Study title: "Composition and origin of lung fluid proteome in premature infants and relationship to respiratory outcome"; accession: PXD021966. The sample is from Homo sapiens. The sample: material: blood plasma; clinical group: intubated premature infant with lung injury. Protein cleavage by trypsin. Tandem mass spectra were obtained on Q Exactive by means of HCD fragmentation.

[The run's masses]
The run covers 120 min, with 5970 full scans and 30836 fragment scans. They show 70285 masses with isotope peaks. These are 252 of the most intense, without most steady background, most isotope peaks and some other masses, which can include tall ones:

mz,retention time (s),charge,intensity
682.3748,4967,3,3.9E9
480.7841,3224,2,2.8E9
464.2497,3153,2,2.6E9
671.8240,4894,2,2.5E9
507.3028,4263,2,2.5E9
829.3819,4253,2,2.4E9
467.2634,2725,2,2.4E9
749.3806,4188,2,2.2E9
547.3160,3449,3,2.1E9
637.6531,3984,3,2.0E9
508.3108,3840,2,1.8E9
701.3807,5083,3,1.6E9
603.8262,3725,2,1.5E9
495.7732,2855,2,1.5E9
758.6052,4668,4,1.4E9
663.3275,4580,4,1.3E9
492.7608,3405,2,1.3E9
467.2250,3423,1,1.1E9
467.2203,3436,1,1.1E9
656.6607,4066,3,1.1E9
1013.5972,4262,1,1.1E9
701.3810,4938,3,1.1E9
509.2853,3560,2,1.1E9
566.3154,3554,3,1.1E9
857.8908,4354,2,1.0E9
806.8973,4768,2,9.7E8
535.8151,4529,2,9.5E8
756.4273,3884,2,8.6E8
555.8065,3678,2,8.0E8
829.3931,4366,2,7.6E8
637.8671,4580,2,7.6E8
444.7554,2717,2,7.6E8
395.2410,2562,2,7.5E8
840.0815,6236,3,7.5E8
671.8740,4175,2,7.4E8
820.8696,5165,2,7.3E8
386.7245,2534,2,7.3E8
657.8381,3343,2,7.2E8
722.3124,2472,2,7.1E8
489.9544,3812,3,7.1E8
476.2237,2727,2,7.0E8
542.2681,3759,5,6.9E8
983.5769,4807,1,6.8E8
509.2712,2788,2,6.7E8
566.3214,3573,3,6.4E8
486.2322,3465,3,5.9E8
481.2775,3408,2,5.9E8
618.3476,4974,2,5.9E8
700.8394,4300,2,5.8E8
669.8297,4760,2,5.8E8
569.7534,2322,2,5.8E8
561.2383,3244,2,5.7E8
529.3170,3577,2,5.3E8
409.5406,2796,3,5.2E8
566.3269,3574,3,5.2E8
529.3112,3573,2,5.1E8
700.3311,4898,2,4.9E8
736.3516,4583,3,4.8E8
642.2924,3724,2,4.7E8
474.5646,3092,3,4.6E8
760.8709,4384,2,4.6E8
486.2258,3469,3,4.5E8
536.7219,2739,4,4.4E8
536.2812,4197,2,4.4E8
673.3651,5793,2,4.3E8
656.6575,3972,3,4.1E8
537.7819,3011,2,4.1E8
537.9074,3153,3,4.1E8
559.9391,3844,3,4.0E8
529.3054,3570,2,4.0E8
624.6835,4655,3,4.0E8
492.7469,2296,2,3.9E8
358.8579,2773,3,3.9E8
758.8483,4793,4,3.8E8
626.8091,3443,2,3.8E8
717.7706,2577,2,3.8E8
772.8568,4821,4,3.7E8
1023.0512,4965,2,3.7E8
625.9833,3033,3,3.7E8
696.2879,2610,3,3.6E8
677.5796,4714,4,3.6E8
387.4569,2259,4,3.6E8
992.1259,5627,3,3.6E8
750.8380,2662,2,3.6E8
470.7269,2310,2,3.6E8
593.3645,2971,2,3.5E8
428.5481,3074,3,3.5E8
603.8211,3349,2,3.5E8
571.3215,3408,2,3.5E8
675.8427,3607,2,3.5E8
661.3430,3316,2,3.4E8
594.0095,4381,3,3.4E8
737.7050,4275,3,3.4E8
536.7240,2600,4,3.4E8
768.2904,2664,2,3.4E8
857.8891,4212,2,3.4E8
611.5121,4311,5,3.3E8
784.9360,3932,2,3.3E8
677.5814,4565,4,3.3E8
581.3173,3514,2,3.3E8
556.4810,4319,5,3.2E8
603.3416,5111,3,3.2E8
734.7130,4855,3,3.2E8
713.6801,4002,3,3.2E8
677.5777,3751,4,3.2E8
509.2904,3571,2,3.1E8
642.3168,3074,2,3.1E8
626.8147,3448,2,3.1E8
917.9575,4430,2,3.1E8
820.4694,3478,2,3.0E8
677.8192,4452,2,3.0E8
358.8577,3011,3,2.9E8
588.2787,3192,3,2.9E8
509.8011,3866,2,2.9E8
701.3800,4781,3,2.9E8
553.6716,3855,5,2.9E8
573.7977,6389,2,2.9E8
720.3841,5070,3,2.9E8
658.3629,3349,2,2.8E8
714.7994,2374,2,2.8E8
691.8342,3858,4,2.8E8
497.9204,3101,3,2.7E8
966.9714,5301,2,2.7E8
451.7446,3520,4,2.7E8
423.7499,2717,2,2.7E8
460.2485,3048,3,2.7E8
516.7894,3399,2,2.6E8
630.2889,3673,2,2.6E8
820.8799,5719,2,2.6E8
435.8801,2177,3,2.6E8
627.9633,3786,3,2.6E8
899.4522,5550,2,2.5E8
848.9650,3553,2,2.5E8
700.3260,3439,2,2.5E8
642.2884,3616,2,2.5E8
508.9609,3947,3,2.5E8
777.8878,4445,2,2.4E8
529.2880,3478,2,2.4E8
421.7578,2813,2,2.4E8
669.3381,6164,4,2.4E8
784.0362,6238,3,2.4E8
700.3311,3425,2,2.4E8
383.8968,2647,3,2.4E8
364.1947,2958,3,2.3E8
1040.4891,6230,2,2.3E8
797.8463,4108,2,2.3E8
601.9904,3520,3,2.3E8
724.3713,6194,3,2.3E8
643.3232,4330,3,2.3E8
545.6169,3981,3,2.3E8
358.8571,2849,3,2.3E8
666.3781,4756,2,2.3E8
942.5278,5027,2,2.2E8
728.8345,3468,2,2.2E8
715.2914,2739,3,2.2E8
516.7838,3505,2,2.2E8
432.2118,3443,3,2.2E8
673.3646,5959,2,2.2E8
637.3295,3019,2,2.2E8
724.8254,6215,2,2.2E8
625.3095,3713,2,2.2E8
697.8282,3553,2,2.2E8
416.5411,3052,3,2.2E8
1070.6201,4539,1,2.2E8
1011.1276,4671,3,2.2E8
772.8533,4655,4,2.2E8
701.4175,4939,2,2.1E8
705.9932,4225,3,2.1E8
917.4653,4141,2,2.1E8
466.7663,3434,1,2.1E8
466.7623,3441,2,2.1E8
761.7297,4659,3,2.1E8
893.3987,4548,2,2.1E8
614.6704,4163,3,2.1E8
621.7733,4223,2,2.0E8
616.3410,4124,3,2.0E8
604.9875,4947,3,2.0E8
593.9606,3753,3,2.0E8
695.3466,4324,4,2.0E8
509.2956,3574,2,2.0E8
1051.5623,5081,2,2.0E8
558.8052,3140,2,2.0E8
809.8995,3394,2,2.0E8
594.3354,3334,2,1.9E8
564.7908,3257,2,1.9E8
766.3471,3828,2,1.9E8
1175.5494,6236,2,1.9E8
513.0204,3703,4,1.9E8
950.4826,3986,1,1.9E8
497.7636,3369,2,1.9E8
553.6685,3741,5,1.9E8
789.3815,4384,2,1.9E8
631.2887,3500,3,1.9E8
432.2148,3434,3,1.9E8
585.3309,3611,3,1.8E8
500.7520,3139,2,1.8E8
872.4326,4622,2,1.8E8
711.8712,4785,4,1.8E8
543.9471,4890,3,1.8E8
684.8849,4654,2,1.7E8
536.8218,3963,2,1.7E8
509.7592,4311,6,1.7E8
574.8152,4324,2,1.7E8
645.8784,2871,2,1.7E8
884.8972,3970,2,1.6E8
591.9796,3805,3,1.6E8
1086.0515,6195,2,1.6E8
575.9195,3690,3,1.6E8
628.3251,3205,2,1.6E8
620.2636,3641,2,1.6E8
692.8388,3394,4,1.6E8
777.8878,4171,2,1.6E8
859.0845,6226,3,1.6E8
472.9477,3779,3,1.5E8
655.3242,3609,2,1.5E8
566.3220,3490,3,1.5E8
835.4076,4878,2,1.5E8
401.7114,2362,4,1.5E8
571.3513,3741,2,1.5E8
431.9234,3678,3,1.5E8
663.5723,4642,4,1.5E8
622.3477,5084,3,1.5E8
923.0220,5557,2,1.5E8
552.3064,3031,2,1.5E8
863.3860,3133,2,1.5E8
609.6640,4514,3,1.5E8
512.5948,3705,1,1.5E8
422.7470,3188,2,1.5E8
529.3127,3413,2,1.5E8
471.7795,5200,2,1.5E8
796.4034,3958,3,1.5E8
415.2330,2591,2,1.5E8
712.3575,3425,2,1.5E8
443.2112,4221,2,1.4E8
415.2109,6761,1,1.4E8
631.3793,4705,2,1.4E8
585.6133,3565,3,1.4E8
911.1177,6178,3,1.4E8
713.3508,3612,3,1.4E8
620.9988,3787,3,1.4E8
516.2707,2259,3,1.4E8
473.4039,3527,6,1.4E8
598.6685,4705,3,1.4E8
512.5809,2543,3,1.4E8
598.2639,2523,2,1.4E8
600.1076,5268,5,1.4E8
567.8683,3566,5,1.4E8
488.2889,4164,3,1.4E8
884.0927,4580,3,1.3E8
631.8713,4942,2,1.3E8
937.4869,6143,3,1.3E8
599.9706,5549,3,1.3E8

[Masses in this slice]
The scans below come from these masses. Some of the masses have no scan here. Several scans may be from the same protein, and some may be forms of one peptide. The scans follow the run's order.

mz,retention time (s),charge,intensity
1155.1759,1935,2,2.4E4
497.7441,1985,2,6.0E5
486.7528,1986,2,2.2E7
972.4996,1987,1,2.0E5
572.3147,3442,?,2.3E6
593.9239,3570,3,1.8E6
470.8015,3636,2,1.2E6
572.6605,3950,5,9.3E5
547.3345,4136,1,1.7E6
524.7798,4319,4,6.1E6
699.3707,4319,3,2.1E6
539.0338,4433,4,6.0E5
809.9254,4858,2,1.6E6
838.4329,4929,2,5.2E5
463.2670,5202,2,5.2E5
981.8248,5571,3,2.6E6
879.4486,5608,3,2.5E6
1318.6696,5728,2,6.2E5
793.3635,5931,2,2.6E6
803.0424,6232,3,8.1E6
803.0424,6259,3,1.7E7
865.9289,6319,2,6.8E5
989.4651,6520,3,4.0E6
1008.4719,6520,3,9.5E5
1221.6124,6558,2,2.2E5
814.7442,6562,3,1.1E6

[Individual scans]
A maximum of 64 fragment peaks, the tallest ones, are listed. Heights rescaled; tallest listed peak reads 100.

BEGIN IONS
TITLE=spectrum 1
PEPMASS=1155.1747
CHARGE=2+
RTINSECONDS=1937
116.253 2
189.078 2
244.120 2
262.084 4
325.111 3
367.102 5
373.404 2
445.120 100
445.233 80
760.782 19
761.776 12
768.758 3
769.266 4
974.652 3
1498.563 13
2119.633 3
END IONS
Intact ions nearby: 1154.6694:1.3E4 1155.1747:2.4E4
Suggested sequence: unassigned

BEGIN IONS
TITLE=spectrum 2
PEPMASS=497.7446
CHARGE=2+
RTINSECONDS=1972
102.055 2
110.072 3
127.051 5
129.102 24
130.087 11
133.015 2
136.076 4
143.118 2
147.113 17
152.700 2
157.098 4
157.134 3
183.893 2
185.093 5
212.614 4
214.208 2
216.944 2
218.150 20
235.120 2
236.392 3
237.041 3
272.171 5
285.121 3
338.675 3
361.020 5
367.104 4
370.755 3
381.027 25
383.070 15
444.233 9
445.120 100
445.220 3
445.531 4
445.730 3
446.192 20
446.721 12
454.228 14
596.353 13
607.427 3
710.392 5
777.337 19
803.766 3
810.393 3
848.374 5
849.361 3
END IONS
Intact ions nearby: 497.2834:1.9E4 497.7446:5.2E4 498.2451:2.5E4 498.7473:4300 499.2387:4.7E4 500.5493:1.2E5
Suggested sequence: SPELQAEAK plus a sodium ion in place of a proton (+21.982 Da), site not determined [fairly confident]
Fragment assignments:
y1-H2O+ 129.102
y2+ 218.150
b7+ 777.337
y1+ 147.113
y8++ 454.228
y1-NH3+ 130.087
b2+ 185.093
b8+ 848.374
a2+ 157.098
y8-H2O++ 445.220
y7+ 810.393
imm E 102.055

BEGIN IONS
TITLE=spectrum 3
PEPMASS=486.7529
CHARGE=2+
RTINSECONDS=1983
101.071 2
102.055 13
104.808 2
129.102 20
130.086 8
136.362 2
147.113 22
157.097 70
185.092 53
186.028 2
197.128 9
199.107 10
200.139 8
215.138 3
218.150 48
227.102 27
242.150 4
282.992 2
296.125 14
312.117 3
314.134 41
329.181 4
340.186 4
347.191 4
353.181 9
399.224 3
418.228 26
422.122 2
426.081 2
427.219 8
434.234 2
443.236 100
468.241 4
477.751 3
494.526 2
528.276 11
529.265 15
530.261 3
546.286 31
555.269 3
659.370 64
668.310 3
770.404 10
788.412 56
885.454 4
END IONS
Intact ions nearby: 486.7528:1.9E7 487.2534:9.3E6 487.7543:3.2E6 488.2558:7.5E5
Compared with scan 2, the neutral mass is about 21.98 Da lighter. The peaks in common include that scan's b2+, y1+ and y2+. Shifted by that mass, divided by the ion's charge: that scan's y7+ to 788.412, y8++ to 443.236.
Suggested sequence: SPELQAEAK [confident]
Fragment assignments:
y8++ 443.236
a2+ 157.097
y6+ 659.370
y7+ 788.412
b2+ 185.092
y2+ 218.150
b3+ 314.134
y5+ 546.286
internal PE 227.102
y4+ 418.228
y1+ 147.113
y1-H2O+ 129.102
y5-NH3+ 529.265
b3-H2O+ 296.125
imm E 102.055
y5-H2O+ 528.276
y7-H2O+ 770.404
internal PE-CO 199.107
y2-H2O+ 200.139
y1-NH3+ 130.086
b4+ 427.219
internal PEL 340.186
y3-H2O+ 329.181
internal PELQ 468.241
y3+ 347.191
internal LQ 242.150
b5+ 555.269
a4+ 399.224
p-H2O++ 477.751
y8-H2O++ 434.234
imm Q 101.071

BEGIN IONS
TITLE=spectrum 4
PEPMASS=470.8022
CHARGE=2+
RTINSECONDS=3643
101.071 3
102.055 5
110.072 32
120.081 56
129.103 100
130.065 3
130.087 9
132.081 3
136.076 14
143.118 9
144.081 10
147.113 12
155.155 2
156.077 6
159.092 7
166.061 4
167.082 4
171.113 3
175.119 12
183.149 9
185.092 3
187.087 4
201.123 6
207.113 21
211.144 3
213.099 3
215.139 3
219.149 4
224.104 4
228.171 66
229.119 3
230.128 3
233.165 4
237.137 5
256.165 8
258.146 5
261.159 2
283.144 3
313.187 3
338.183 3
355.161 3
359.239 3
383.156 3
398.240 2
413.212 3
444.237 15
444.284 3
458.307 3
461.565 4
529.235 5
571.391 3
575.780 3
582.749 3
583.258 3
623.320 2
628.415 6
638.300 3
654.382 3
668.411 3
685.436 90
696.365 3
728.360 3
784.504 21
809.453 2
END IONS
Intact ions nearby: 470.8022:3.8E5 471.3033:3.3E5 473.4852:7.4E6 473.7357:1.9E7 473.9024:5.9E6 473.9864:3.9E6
Suggested sequence: [Carbamidomethyl]-VVGGLVALR [fairly confident]
Fragment assignments:
a1+ 129.103
y7+ 685.436
a2+ 228.171
y8+ 784.504
y1+ 175.119
internal GL-CO 143.118
b2+ 256.165
y6+ 628.415
b3+ 313.187
y7-NH3+ 668.411
internal GL 171.113
y3+ 359.239
y5+ 571.391
y4+ 458.307

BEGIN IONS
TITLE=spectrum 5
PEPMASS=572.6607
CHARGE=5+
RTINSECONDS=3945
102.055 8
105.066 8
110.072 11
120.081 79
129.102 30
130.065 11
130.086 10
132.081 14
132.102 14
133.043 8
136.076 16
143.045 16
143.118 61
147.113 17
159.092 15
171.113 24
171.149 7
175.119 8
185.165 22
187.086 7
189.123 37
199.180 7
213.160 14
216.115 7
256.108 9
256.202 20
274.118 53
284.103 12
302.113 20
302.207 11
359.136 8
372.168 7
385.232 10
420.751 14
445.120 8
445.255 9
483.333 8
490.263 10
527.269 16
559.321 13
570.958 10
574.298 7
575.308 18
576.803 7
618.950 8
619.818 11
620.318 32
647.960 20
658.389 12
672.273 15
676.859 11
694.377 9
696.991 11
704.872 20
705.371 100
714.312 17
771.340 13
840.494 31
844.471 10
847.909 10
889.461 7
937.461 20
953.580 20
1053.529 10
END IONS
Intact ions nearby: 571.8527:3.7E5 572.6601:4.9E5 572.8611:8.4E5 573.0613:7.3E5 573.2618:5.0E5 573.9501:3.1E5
Suggested sequence: [Carbamidomethyl]-WQEGNVFSC[Carbamidomethyl]SVMHEALHNHYTQK [tentative]
Fragment assignments:
imm F 120.081
y1-H2O+ 129.102
y16+++ 647.960
y1+ 147.113
imm Y 136.076
imm W 159.092
b5+ 672.273
b6+ 771.340
imm H 110.072
y17+++ 696.991
y14++ 847.909
y1-NH3+ 130.086
imm C(cam) 133.043
y15+++ 618.950
imm E 102.055
a1+ 216.115
b2+ 372.168

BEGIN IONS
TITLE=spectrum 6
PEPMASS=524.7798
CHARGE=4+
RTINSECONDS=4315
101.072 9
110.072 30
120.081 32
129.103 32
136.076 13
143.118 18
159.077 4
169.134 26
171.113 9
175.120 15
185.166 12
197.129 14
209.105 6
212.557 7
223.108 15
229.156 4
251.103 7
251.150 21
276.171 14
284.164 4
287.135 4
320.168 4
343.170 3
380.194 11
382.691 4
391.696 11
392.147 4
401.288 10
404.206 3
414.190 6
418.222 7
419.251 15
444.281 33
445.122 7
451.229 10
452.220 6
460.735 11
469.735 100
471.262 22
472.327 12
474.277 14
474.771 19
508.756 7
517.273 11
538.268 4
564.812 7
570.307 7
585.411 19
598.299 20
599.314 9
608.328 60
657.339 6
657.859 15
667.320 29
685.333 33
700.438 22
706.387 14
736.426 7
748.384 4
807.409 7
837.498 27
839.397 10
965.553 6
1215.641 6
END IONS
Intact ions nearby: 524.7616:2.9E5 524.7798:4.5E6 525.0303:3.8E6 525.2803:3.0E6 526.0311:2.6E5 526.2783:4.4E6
Suggested sequence: LHEAFSPVSYQHDLALLR [confident]
Fragment assignments:
y10++ 608.328
b6+ 685.333
imm F 120.081
imm H 110.072
b6-H2O+ 667.320
y7+ 837.498
internal PV-CO 169.134
y12+++ 471.262
y6+ 700.438
b2+ 251.150
b5+ 598.299
y8-NH3++ 474.771
y5+ 585.411
y1+ 175.120
y11++ 657.859
internal SY-CO 223.108
y7++ 419.251
y8-H2O++ 474.277
y12++ 706.387
internal PV 197.129
imm Y 136.076
y4+ 472.327
b3+ 380.194
b7++ 391.696
b4+ 451.229
y3+ 401.288
imm Q 101.072
y9++ 564.812
a5+ 570.307
internal SY 251.103
y10+ 1215.641
y8+ 965.553
a6+ 657.339
b7-H2O++ 382.691
b6++ 343.170

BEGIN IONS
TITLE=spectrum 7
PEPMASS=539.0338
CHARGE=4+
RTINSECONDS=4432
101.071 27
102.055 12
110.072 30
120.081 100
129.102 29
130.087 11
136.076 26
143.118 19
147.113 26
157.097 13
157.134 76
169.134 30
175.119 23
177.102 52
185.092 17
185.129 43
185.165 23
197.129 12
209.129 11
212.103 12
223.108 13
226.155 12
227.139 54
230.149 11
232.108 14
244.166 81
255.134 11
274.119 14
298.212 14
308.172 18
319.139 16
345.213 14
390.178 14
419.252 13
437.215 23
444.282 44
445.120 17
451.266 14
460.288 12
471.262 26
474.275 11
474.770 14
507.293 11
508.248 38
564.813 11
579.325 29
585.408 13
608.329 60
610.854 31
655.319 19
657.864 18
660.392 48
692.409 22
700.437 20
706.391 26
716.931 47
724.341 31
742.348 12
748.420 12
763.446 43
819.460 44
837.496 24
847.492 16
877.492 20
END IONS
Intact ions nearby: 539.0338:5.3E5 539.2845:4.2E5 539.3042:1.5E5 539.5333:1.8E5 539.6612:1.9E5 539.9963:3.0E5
Suggested sequence: [Carbamidomethyl]-LHEAFSPVSYQHDLALLR [doubtful]; else LH[Carbamidomethyl]EAFSPVSYQHDLALLR [doubtful]
Positional isomers that this scan does not fully resolve.
Fragment assignments under the best match:
imm F 120.081
y10++ 608.329
b4+ 508.248
b6-H2O+ 724.341
imm H 110.072
imm Q 101.071
imm Y 136.076
y12+++ 471.262
y12++ 706.391
y7+ 837.496
b3+ 437.215
y1+ 175.119
y6+ 700.437
b5+ 655.319
a1+ 143.118
b2+ 308.172
y11++ 657.864
internal LAL 298.212
y8-NH3++ 474.770
y7++ 419.252
y5+ 585.408
b6+ 742.348
imm E 102.055
y9++ 564.813
y8-H2O++ 474.275

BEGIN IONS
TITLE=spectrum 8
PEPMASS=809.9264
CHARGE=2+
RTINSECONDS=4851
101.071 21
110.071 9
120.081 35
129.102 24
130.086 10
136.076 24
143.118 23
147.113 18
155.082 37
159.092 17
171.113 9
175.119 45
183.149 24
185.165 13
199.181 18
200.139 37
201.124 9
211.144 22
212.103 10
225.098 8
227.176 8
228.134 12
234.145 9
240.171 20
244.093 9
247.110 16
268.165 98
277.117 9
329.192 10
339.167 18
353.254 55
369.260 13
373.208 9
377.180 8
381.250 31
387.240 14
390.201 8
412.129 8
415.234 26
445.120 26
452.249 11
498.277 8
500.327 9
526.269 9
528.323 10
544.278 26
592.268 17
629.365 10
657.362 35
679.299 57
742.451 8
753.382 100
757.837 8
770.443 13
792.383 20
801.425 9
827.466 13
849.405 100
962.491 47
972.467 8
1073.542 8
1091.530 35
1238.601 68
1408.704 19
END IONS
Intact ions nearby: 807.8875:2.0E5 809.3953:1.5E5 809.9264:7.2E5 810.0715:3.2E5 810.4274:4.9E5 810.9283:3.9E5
Suggested sequence: IPGIFELGISSQSDR [confident]
Fragment assignments:
y8+ 849.405
y14++ 753.382
b3+ 268.165
y11+ 1238.601
y6+ 679.299
a4+ 353.254
y9+ 962.491
y1+ 175.119
internal PG 155.082
b6+ 657.362
imm F 120.081
y10+ 1091.530
b4+ 381.250
internal PGIF 415.234
internal PGIFE 544.278
a2+ 183.149
internal GI-CO 143.118
b2+ 211.144
imm Q 101.071
y7+ 792.383
a3+ 240.171
y13+ 1408.704
y5+ 592.268
b7+ 770.443
b8+ 827.466
b5+ 528.323
a6+ 629.365
internal IS 201.124
internal FE 277.117
internal GI 171.113
y3+ 377.180
internal IFE 390.201
a7+ 742.451

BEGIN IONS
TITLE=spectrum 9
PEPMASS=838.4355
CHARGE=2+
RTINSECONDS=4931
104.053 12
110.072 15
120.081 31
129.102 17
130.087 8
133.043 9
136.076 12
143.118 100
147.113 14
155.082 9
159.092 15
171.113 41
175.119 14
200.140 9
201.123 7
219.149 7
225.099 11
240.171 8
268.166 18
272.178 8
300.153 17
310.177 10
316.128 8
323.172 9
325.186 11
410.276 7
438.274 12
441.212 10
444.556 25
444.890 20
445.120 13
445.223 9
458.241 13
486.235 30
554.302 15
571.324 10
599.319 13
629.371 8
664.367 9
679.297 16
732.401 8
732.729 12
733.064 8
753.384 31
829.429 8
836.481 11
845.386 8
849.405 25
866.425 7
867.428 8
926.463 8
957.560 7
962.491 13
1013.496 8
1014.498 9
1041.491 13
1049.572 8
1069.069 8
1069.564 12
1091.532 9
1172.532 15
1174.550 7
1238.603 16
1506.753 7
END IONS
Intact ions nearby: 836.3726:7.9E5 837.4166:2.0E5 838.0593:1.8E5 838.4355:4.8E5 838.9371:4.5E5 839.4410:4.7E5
Compared with scan 8, the neutral mass is about 57.02 Da heavier. The peaks in common include scan 8's y1+, y6+, y8+, y9+, y10+, y11+ and y14++. Moved by the same mass: scan 8's b2+ to 268.166, b3+ to 325.186, b4+ to 438.274.
Suggested sequence: [Carbamidomethyl]-IPGIFELGISSQSDR [fairly confident]
Fragment assignments:
a1+ 143.118
b1+ 171.113
imm F 120.081
y14++ 753.384
y8+ 849.405
b2+ 268.166
y6+ 679.297
y11+ 1238.603
y1+ 175.119
y9+ 962.491
b4+ 438.274
b3+ 325.186
y10+ 1091.532
a2+ 240.171
p-H2O++ 829.429
a4+ 410.276

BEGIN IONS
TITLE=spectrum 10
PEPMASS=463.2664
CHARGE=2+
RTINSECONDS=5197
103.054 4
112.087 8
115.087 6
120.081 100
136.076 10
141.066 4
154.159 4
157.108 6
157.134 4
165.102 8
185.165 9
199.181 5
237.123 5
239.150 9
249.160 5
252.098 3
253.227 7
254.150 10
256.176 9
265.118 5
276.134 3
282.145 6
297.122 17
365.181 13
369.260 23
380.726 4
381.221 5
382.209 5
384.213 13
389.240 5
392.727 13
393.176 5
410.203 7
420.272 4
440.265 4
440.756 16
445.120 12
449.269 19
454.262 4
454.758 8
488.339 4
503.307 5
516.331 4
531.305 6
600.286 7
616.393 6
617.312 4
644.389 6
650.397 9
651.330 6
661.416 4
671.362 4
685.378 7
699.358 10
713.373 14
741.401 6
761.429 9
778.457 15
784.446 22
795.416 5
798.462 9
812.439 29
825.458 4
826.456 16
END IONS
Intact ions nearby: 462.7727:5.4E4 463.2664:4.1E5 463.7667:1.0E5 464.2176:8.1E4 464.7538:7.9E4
Suggested sequence: none found

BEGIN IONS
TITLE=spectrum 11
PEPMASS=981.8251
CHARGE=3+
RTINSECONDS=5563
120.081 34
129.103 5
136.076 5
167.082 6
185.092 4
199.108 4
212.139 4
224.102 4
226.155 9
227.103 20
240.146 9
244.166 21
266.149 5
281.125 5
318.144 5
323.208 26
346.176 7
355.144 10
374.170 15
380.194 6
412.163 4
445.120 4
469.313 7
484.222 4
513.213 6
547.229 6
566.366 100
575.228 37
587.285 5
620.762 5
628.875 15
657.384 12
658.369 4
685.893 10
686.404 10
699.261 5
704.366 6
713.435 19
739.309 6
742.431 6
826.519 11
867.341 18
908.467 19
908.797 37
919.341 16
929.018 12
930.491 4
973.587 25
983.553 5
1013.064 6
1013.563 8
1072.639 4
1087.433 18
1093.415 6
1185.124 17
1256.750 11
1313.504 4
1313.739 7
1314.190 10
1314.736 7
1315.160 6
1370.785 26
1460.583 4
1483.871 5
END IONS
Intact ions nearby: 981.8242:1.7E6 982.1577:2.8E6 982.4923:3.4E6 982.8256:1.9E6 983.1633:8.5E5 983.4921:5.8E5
Suggested sequence: YGPPC[Carbamidomethyl]PSC[Carbamidomethyl]PAPEFLGGPSVFLFPPKPK [confident]
Fragment assignments:
y5+ 566.366
b5+ 575.228
y25+++ isotope 908.797
imm F 120.081
internal PPK 323.208
y13+ 1370.785
y8+ 973.587
y2+ 244.166
internal PE 227.103
y6+ 713.435
y25+++ 908.467
b10+ 1087.433
y22++ 1185.124
b8+ 919.341
internal PEF 374.170
y11++ 628.875
y12++ 657.384
y17++ 929.018
y7+ 826.519
y11+ 1256.750
y13++ 685.893
internal PPC[Carbamidomethyl] 355.144
y2-H2O+ 226.155
y19++ isotope 1013.563
y4+ 469.313
y14++ 742.431
internal PSC[Carbamidomethyl]PA 513.213
y19++ 1013.064
a5+ 547.229
internal PS-H2O 167.082
internal PPC[Carbamidomethyl]PSC[Carbamidomethyl] 699.261
b3+ 318.144
y1-H2O+ 129.103
imm Y 136.076
internal PAP 266.149
y14+ 1483.871
internal PS 185.092
internal GPPC[Carbamidomethyl] 412.163
internal PE-CO 199.108
b13+ 1460.583

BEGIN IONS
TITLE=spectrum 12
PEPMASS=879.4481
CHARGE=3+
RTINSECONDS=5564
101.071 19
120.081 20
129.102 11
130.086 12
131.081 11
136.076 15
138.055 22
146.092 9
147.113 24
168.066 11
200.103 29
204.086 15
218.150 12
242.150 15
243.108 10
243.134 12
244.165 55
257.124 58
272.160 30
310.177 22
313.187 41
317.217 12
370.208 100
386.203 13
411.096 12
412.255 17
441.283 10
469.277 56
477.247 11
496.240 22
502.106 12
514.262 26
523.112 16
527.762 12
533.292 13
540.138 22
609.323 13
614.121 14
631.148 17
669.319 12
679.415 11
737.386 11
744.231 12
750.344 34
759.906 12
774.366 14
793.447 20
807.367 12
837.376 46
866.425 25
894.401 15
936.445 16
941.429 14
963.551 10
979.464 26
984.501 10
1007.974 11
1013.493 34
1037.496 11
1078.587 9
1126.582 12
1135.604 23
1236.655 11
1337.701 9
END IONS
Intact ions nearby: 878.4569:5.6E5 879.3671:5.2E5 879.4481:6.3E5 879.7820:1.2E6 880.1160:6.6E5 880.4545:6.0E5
Suggested sequence: [Carbamidomethyl]-AQLVPLPPSTYVEFTVSGTDC[Carbamidomethyl]VAK [leaning]
Fragment assignments:
b3+ 370.208
b2+ 257.124
b4+ 469.277
y8+ 837.376
y7+ 750.344
y18++ 979.464
y1+ 147.113
imm F 120.081
a1+ 101.071
y9+ 936.445
imm Y 136.076
y1-NH3+ 130.086
y3+ 317.217
y2+ 218.150
y10+ 1037.496
y1-H2O+ 129.102
b6+ 679.415
y4+ 477.247
a4+ 441.283

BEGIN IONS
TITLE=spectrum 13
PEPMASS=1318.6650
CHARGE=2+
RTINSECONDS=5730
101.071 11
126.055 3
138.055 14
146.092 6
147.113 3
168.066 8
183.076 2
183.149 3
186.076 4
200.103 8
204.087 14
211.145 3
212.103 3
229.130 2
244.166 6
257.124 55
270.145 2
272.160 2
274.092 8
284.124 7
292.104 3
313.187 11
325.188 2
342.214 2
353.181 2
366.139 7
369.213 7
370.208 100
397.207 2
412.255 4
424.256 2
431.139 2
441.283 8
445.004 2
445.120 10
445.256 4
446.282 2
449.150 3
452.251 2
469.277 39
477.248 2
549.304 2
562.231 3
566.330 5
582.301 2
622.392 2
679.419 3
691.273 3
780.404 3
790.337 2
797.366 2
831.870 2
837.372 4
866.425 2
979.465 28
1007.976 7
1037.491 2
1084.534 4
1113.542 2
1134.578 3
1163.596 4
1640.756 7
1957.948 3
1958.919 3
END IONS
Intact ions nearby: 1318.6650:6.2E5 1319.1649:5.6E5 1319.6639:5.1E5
Suggested sequence: [Carbamidomethyl]-AQLVPLPPSTYVEFTVSGTDC[Carbamidomethyl]VAK [tentative]
Fragment assignments:
b3+ 370.208
b2+ 257.124
b4+ 469.277
y18++ 979.465
a1+ 101.071
a4+ 441.283
b5+ 566.330
y8+ 837.372
y20++ 1084.534
internal PL 211.145
y1+ 147.113
b6+ 679.419
internal PL-CO 183.149
b4-NH3+ 452.251
a3+ 342.214
a2+ 229.130
y10+ 1037.491
b3-NH3+ 353.181
y4+ 477.248
b5-NH3+ 549.304

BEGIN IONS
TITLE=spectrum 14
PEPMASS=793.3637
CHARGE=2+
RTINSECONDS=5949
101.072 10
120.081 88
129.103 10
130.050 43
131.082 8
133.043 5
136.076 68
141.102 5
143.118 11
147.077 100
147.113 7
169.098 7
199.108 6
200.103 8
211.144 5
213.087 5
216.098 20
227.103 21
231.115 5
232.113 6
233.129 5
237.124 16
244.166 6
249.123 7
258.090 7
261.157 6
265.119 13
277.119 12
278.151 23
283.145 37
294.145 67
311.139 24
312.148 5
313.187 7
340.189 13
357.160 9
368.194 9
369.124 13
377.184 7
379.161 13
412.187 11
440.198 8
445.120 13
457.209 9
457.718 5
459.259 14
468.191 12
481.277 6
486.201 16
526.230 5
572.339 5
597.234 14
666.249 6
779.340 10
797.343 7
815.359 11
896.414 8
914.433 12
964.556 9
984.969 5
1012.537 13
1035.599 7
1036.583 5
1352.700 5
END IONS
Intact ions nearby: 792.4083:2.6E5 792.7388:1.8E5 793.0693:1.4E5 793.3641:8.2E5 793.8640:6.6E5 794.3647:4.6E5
Suggested sequence: EPC[Carbamidomethyl]VESLVSQYFQ [confident]
Fragment assignments:
y1+ 147.077
imm F 120.081
imm Y 136.076
y2+ 294.145
y1-NH3+ 130.050
internal YF-CO 283.145
internal YF 311.139
b2+ 227.103
internal SQ 216.098
b4+ 486.201
b5-H2O+ 597.234
internal SQY 379.161
b3-H2O+ 369.124
y2-NH3+ 277.119
b4-H2O+ 468.191
b8+ 914.433
b7+ 815.359
imm Q 101.072
y3+ 457.209
internal PC[Carbamidomethyl]V 357.160
b8-H2O+ 896.414
b7-H2O+ 797.343
internal PC[Carbamidomethyl] 258.090
a2+ 199.108
internal SQYF 526.230
imm C(cam) 133.043

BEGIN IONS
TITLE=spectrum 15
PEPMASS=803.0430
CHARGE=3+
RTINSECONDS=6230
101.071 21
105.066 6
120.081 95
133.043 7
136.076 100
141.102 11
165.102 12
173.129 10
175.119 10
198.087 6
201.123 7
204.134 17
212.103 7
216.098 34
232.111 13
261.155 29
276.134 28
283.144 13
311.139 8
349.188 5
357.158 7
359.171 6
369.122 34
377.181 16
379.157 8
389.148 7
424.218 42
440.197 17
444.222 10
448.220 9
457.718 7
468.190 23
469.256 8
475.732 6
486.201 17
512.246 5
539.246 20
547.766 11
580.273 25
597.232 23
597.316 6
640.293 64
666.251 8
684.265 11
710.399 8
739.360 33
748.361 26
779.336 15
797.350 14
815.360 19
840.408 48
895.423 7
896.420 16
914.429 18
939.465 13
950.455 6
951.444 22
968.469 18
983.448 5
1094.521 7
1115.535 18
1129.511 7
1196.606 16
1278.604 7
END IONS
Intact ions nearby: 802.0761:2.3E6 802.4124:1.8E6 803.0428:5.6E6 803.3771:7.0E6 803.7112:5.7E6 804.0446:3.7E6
Suggested sequence: no peptide assigned

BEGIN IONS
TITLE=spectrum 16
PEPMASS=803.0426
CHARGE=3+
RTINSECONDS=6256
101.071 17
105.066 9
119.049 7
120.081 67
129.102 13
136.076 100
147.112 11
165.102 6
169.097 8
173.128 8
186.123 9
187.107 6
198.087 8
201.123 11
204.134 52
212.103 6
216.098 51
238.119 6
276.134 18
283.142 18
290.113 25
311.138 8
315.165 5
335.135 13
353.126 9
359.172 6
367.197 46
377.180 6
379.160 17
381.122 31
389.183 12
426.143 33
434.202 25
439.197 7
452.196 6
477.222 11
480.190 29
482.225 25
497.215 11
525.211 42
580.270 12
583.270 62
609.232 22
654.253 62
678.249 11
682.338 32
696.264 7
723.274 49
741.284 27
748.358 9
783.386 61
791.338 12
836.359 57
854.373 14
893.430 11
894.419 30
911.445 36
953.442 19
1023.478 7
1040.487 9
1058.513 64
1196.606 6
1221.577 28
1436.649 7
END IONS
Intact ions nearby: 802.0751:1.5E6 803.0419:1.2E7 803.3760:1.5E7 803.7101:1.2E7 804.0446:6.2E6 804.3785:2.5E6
Suggested sequence: E[Carbamidomethyl]PC[Carbamidomethyl]VESLVSQYFQTVTDYGK [tentative]; else [Carbamidomethyl]-EPC[Carbamidomethyl]VESLVSQYFQTVTDYGK [doubtful]
Positional isomers that this scan does not fully resolve.
Fragment assignments under the best match:
imm Y 136.076
imm F 120.081
y9+ 1058.513
b5-H2O+ 654.253
y5+ 583.270
y7+ 783.386
y2+ 204.134
internal SQ 216.098
y3+ 367.197
b4-H2O+ 525.211
y8+ 911.445
b3-H2O+ 426.143
y6+ 682.338
y8-NH3+ 894.419
y10+ 1221.577
b6-H2O+ 741.284
y4+ 482.225
b8-H2O+ 953.442
internal FQ 276.134
internal YF-CO 283.142
imm Q 101.071
internal SQY 379.160
b7-H2O+ 854.373
y1-H2O+ 129.102
y8-H2O+ 893.430
internal SL 201.123
y1+ 147.112
y2-H2O+ 186.123
internal YF 311.138
internal SQ-H2O 198.087
internal SL-CO 173.128
internal QYF 439.197
internal FQT 377.180
y2-NH3+ 187.107
internal FQT-H2O 359.172
internal VSQ 315.165

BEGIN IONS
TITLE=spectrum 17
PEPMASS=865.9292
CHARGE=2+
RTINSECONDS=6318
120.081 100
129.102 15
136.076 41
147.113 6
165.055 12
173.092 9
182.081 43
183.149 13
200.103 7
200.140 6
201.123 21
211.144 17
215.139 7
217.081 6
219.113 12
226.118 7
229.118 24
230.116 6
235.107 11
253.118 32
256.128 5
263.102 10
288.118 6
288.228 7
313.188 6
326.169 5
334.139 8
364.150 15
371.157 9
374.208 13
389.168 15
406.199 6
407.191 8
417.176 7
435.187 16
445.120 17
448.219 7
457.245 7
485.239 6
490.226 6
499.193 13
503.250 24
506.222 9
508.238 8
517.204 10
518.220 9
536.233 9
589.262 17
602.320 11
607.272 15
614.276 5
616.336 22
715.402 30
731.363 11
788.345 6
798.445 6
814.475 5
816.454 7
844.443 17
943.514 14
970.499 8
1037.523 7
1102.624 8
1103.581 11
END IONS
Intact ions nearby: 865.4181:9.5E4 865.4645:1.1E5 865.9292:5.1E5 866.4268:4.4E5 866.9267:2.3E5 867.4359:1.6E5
Suggested sequence: VEPLYELVTATDFAY [confident]
Fragment assignments:
imm F 120.081
y1+ 182.081
imm Y 136.076
y2+ 253.118
internal PLYELV 715.402
internal EPLY 503.250
b2+ 229.118
internal PLYEL 616.336
a2+ 201.123
b7+ 844.443
internal ATDF 435.187
internal TDF 364.150
internal TATD 389.168
b8+ 943.514
internal PLY 374.208
b6+ 731.363
b5+ 602.320
y2-H2O+ 235.107
internal DFA 334.139
a7+ 816.454
y7+ 788.345
internal ATD 288.118
internal LYE 406.199
b3+ 326.169

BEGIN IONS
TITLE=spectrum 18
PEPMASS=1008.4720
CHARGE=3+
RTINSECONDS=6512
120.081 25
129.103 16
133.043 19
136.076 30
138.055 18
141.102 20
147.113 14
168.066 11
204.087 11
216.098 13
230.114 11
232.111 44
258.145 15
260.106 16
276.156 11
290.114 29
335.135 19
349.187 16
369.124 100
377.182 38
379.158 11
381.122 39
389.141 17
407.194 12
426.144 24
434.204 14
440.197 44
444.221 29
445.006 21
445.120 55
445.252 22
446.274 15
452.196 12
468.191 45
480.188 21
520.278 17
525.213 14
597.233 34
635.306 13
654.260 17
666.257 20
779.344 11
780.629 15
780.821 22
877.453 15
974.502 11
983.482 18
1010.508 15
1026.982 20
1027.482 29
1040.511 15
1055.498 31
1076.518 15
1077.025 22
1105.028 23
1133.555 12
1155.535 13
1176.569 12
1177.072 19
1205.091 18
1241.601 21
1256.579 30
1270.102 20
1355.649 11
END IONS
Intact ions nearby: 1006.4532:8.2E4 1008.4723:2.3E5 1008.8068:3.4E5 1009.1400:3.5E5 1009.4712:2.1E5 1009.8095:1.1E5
Suggested sequence: EPC[Carbamidomethyl]VESLVSQYFQTVTDYGK[Carbamidomethyl]DLMEK [leaning]
Fragment assignments:
b3-H2O+ 369.124
b4-H2O+ 468.191
internal FQT 377.182
b5-H2O+ 597.233
y17++ 1055.498
y10+ 1256.579
imm Y 136.076
imm F 120.081
y18++ 1105.028
imm C(cam) 133.043
y20++ 1205.091
y4+ 520.278
y1-H2O+ 129.103
y2-H2O+ 258.145
y8+ 1040.511
y7+ 877.453
y1+ 147.113
y9+ 1155.535
y5+ 635.306
y3+ 407.194
internal SQY 379.158
y11+ 1355.649
y2+ 276.156

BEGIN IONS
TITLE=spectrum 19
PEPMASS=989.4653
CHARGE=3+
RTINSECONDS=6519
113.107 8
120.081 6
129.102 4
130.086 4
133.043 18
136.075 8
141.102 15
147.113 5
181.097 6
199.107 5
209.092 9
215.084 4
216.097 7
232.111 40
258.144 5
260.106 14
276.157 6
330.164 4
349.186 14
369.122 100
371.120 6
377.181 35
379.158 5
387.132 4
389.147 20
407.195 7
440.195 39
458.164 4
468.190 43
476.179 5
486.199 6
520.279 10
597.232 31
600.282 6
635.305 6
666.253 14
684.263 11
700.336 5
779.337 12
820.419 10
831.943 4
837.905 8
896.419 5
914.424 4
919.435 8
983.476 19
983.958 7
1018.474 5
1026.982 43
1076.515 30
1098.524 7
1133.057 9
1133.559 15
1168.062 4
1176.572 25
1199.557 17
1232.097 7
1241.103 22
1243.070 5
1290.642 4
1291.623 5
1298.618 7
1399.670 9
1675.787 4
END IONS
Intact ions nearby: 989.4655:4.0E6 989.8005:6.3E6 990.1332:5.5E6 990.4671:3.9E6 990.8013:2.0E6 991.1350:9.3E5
Suggested sequence: EPC[Carbamidomethyl]VESLVSQYFQTVTDYGKDLMEK [confident]
Fragment assignments:
b3-H2O+ 369.122
y17++ 1026.982
b4-H2O+ 468.190
internal C[Carbamidomethyl]V-CO 232.111
internal FQT 377.181
b5-H2O+ 597.232
y18++ 1076.515
y20++ 1176.572
y21++ 1241.103
internal C[Carbamidomethyl]VE 389.147
y8+ 983.476
imm C(cam) 133.043
y10+ 1199.557
y19++ isotope 1133.559
internal YGK 349.186
internal C[Carbamidomethyl]V 260.106
b6-H2O+ 684.263
y7+ 820.419
y4+ 520.279
y12+ 1399.670
y19++ 1133.057
b2-H2O+ 209.092
y15++ 919.435
imm Y 136.075
y14++ 837.905
y3+ 407.195
y11+ 1298.618
y9+ 1098.524
internal SQ 216.097
y21-H2O++ 1232.097
imm F 120.081
y2+ 276.157
y5+ 635.305
y10++ 600.282
b4+ 486.199
y1+ 147.113
a2+ 199.107
y2-H2O+ 258.144
internal SQY 379.158
y12++ 700.336
y17-NH3++ 1018.474
b8-H2O+ 896.419
internal C[Carbamidomethyl]VES 476.179
y1-H2O+ 129.102
b3+ 387.132
b8+ 914.424
y1-NH3+ 130.086
internal ESL 330.164
y22++ 1290.642
y20-NH3++ 1168.062

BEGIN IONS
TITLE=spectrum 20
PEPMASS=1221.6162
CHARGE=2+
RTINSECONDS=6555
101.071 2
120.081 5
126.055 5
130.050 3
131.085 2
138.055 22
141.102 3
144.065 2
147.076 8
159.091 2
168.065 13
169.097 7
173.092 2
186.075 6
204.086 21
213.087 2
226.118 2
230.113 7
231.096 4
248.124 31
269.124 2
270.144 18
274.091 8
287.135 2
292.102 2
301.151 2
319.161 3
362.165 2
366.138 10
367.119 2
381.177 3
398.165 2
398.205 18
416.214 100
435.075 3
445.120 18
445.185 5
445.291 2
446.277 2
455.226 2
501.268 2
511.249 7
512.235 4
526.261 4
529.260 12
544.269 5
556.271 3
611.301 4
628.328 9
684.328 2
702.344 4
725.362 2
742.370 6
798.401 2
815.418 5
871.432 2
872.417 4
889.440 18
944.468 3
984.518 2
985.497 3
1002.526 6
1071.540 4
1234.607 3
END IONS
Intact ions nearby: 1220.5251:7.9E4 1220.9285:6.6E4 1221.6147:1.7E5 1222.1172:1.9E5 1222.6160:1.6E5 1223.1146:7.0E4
Suggested sequence: [Carbamidomethyl]-AGTELVNFLSYFVELGTQPATQ [tentative]
Fragment assignments:
y4+ 416.214
y2+ 248.124
b8+ 889.440
y4-H2O+ 398.205
internal PAT 270.144
b5+ 529.260
b6+ 628.328
y1+ 147.076
y2-H2O+ 230.113
internal PA 169.097
b5-H2O+ 511.249
b7+ 742.370
b9+ 1002.526
imm F 120.081
y5+ 544.269
y8+ 815.418
y5-H2O+ 526.261
y7+ 702.344
b10-H2O+ 1071.540
y2-NH3+ 231.096
b8-NH3+ 872.417
b9-NH3+ 985.497
b11-H2O+ 1234.607
y3+ 319.161
internal PA-CO 141.102
y9+ 944.468
y1-NH3+ 130.050
b4-H2O+ 398.165
y7-H2O+ 684.328
b8-H2O+ 871.432
b3+ 287.135
a5+ 501.268
a1+ 101.071
internal QP 226.118
b3-H2O+ 269.124
internal AT 173.092
y3-H2O+ 301.151
b9-H2O+ 984.518
y8-NH3+ 798.401

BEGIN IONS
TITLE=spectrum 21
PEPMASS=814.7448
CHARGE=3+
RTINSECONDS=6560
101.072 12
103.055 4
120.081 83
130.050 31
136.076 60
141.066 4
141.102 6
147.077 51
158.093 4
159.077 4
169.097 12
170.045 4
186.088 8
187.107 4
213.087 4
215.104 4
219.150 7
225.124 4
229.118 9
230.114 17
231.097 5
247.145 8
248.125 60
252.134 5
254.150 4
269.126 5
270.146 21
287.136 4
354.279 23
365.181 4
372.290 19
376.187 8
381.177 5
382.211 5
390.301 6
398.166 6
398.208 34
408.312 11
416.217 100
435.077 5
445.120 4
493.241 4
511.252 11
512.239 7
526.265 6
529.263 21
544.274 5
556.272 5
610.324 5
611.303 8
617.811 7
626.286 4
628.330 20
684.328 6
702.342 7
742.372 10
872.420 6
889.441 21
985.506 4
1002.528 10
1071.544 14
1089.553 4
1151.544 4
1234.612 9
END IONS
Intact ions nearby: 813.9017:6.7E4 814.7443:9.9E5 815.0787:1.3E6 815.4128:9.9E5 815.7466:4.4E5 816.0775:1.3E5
Suggested sequence: [Carbamidomethyl]-AGTELVNFLSYFVELGTQPATQ [tentative]
Fragment assignments:
y4+ 416.217
imm F 120.081
imm Y 136.076
y2+ 248.125
y1+ 147.077
y4-H2O+ 398.208
y1-NH3+ 130.050
b8+ 889.441
internal PAT 270.146
b5+ 529.263
b6+ 628.330
y2-H2O+ 230.114
b10-H2O+ 1071.544
internal PA 169.097
a1+ 101.072
b5-H2O+ 511.252
b7+ 742.372
b9+ 1002.528
internal VE 229.118
b11-H2O+ 1234.612
internal FVE 376.187
internal FV 247.145
b2+ 186.088
internal FV-CO 219.150
y7+ 702.342
y7-H2O+ 684.328
b4-H2O+ 398.166
internal PA-CO 141.102
b8-NH3+ 872.420
y5-H2O+ 526.265
b3-H2O+ 269.126
internal PAT-H2O 252.134
y2-NH3+ 231.097
b6-H2O+ 610.324
y5+ 544.274
b3+ 287.136
internal GT-H2O 141.066
b10+ 1089.553
a2+ 158.093
b9-NH3+ 985.506
internal GT 159.077

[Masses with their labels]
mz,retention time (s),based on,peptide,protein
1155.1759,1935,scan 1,unassigned,-
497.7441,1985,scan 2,SPELQAEAK + a sodium ion in place of a proton (+21.982 Da) (site open),APOA2
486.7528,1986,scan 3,SPELQAEAK,APOA2
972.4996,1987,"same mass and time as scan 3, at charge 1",SPELQAEAK,APOA2
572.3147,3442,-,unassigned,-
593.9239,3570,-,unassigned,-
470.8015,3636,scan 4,[Carbamidomethyl]-VVGGLVALR,F12
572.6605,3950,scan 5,[Carbamidomethyl]-WQEGNVFSC[Carbamidomethyl]SVMHEALHNHYTQK (only a guess),"IGHG4, if the peptide is right"
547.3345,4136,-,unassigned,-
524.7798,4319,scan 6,LHEAFSPVSYQHDLALLR,F12
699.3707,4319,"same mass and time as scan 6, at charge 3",LHEAFSPVSYQHDLALLR,F12
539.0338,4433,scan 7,[Carbamidomethyl]-LHEAFSPVSYQHDLALLR (only a guess),"F12, if the peptide is right"
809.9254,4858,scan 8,IPGIFELGISSQSDR,C8B
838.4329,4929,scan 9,[Carbamidomethyl]-IPGIFELGISSQSDR,C8B
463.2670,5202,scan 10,unassigned,-
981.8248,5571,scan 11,YGPPC[Carbamidomethyl]PSC[Carbamidomethyl]PAPEFLGGPSVFLFPPKPK,IGHG4
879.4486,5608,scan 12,[Carbamidomethyl]-AQLVPLPPSTYVEFTVSGTDC[Carbamidomethyl]VAK (uncertain),"AHSG, if the peptide is right"
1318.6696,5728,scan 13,[Carbamidomethyl]-AQLVPLPPSTYVEFTVSGTDC[Carbamidomethyl]VAK (only a guess),"AHSG, if the peptide is right"
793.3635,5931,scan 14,EPC[Carbamidomethyl]VESLVSQYFQ,APOA2
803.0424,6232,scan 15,unassigned,-
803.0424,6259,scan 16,E[Carbamidomethyl]PC[Carbamidomethyl]VESLVSQYFQTVTDYGK (uncertain),"APOA2, if the peptide is right"
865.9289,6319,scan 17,VEPLYELVTATDFAY,C8B
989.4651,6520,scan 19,EPC[Carbamidomethyl]VESLVSQYFQTVTDYGKDLMEK,APOA2
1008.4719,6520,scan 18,EPC[Carbamidomethyl]VESLVSQYFQTVTDYGK[Carbamidomethyl]DLMEK (uncertain),"APOA2, if the peptide is right"
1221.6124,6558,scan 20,[Carbamidomethyl]-AGTELVNFLSYFVELGTQPATQ (only a guess),"APOA2, if the peptide is right"
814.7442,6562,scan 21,[Carbamidomethyl]-AGTELVNFLSYFVELGTQPATQ (uncertain),"APOA2, if the peptide is right"

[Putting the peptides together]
- Scans 2, 3, 14 and 19: 3 peptides of Apolipoprotein A-II (APOA2, P02652). These scans cover residues 27-51 and 54-62 of its 100 residues. Scans 16, 18, 20 and 21 may belong here too.
- Scans 4 and 6: 2 peptides of Coagulation factor XII (F12, P00748). These scans cover residues 373-381 and 449-466 of its 615 residues. Scan 7 may belong here too.
- Scans 8, 9 and 17: 2 peptides of Complement component C8 beta chain (C8B, P07358). These scans cover residues 260-274 and 467-481 of its 591 residues.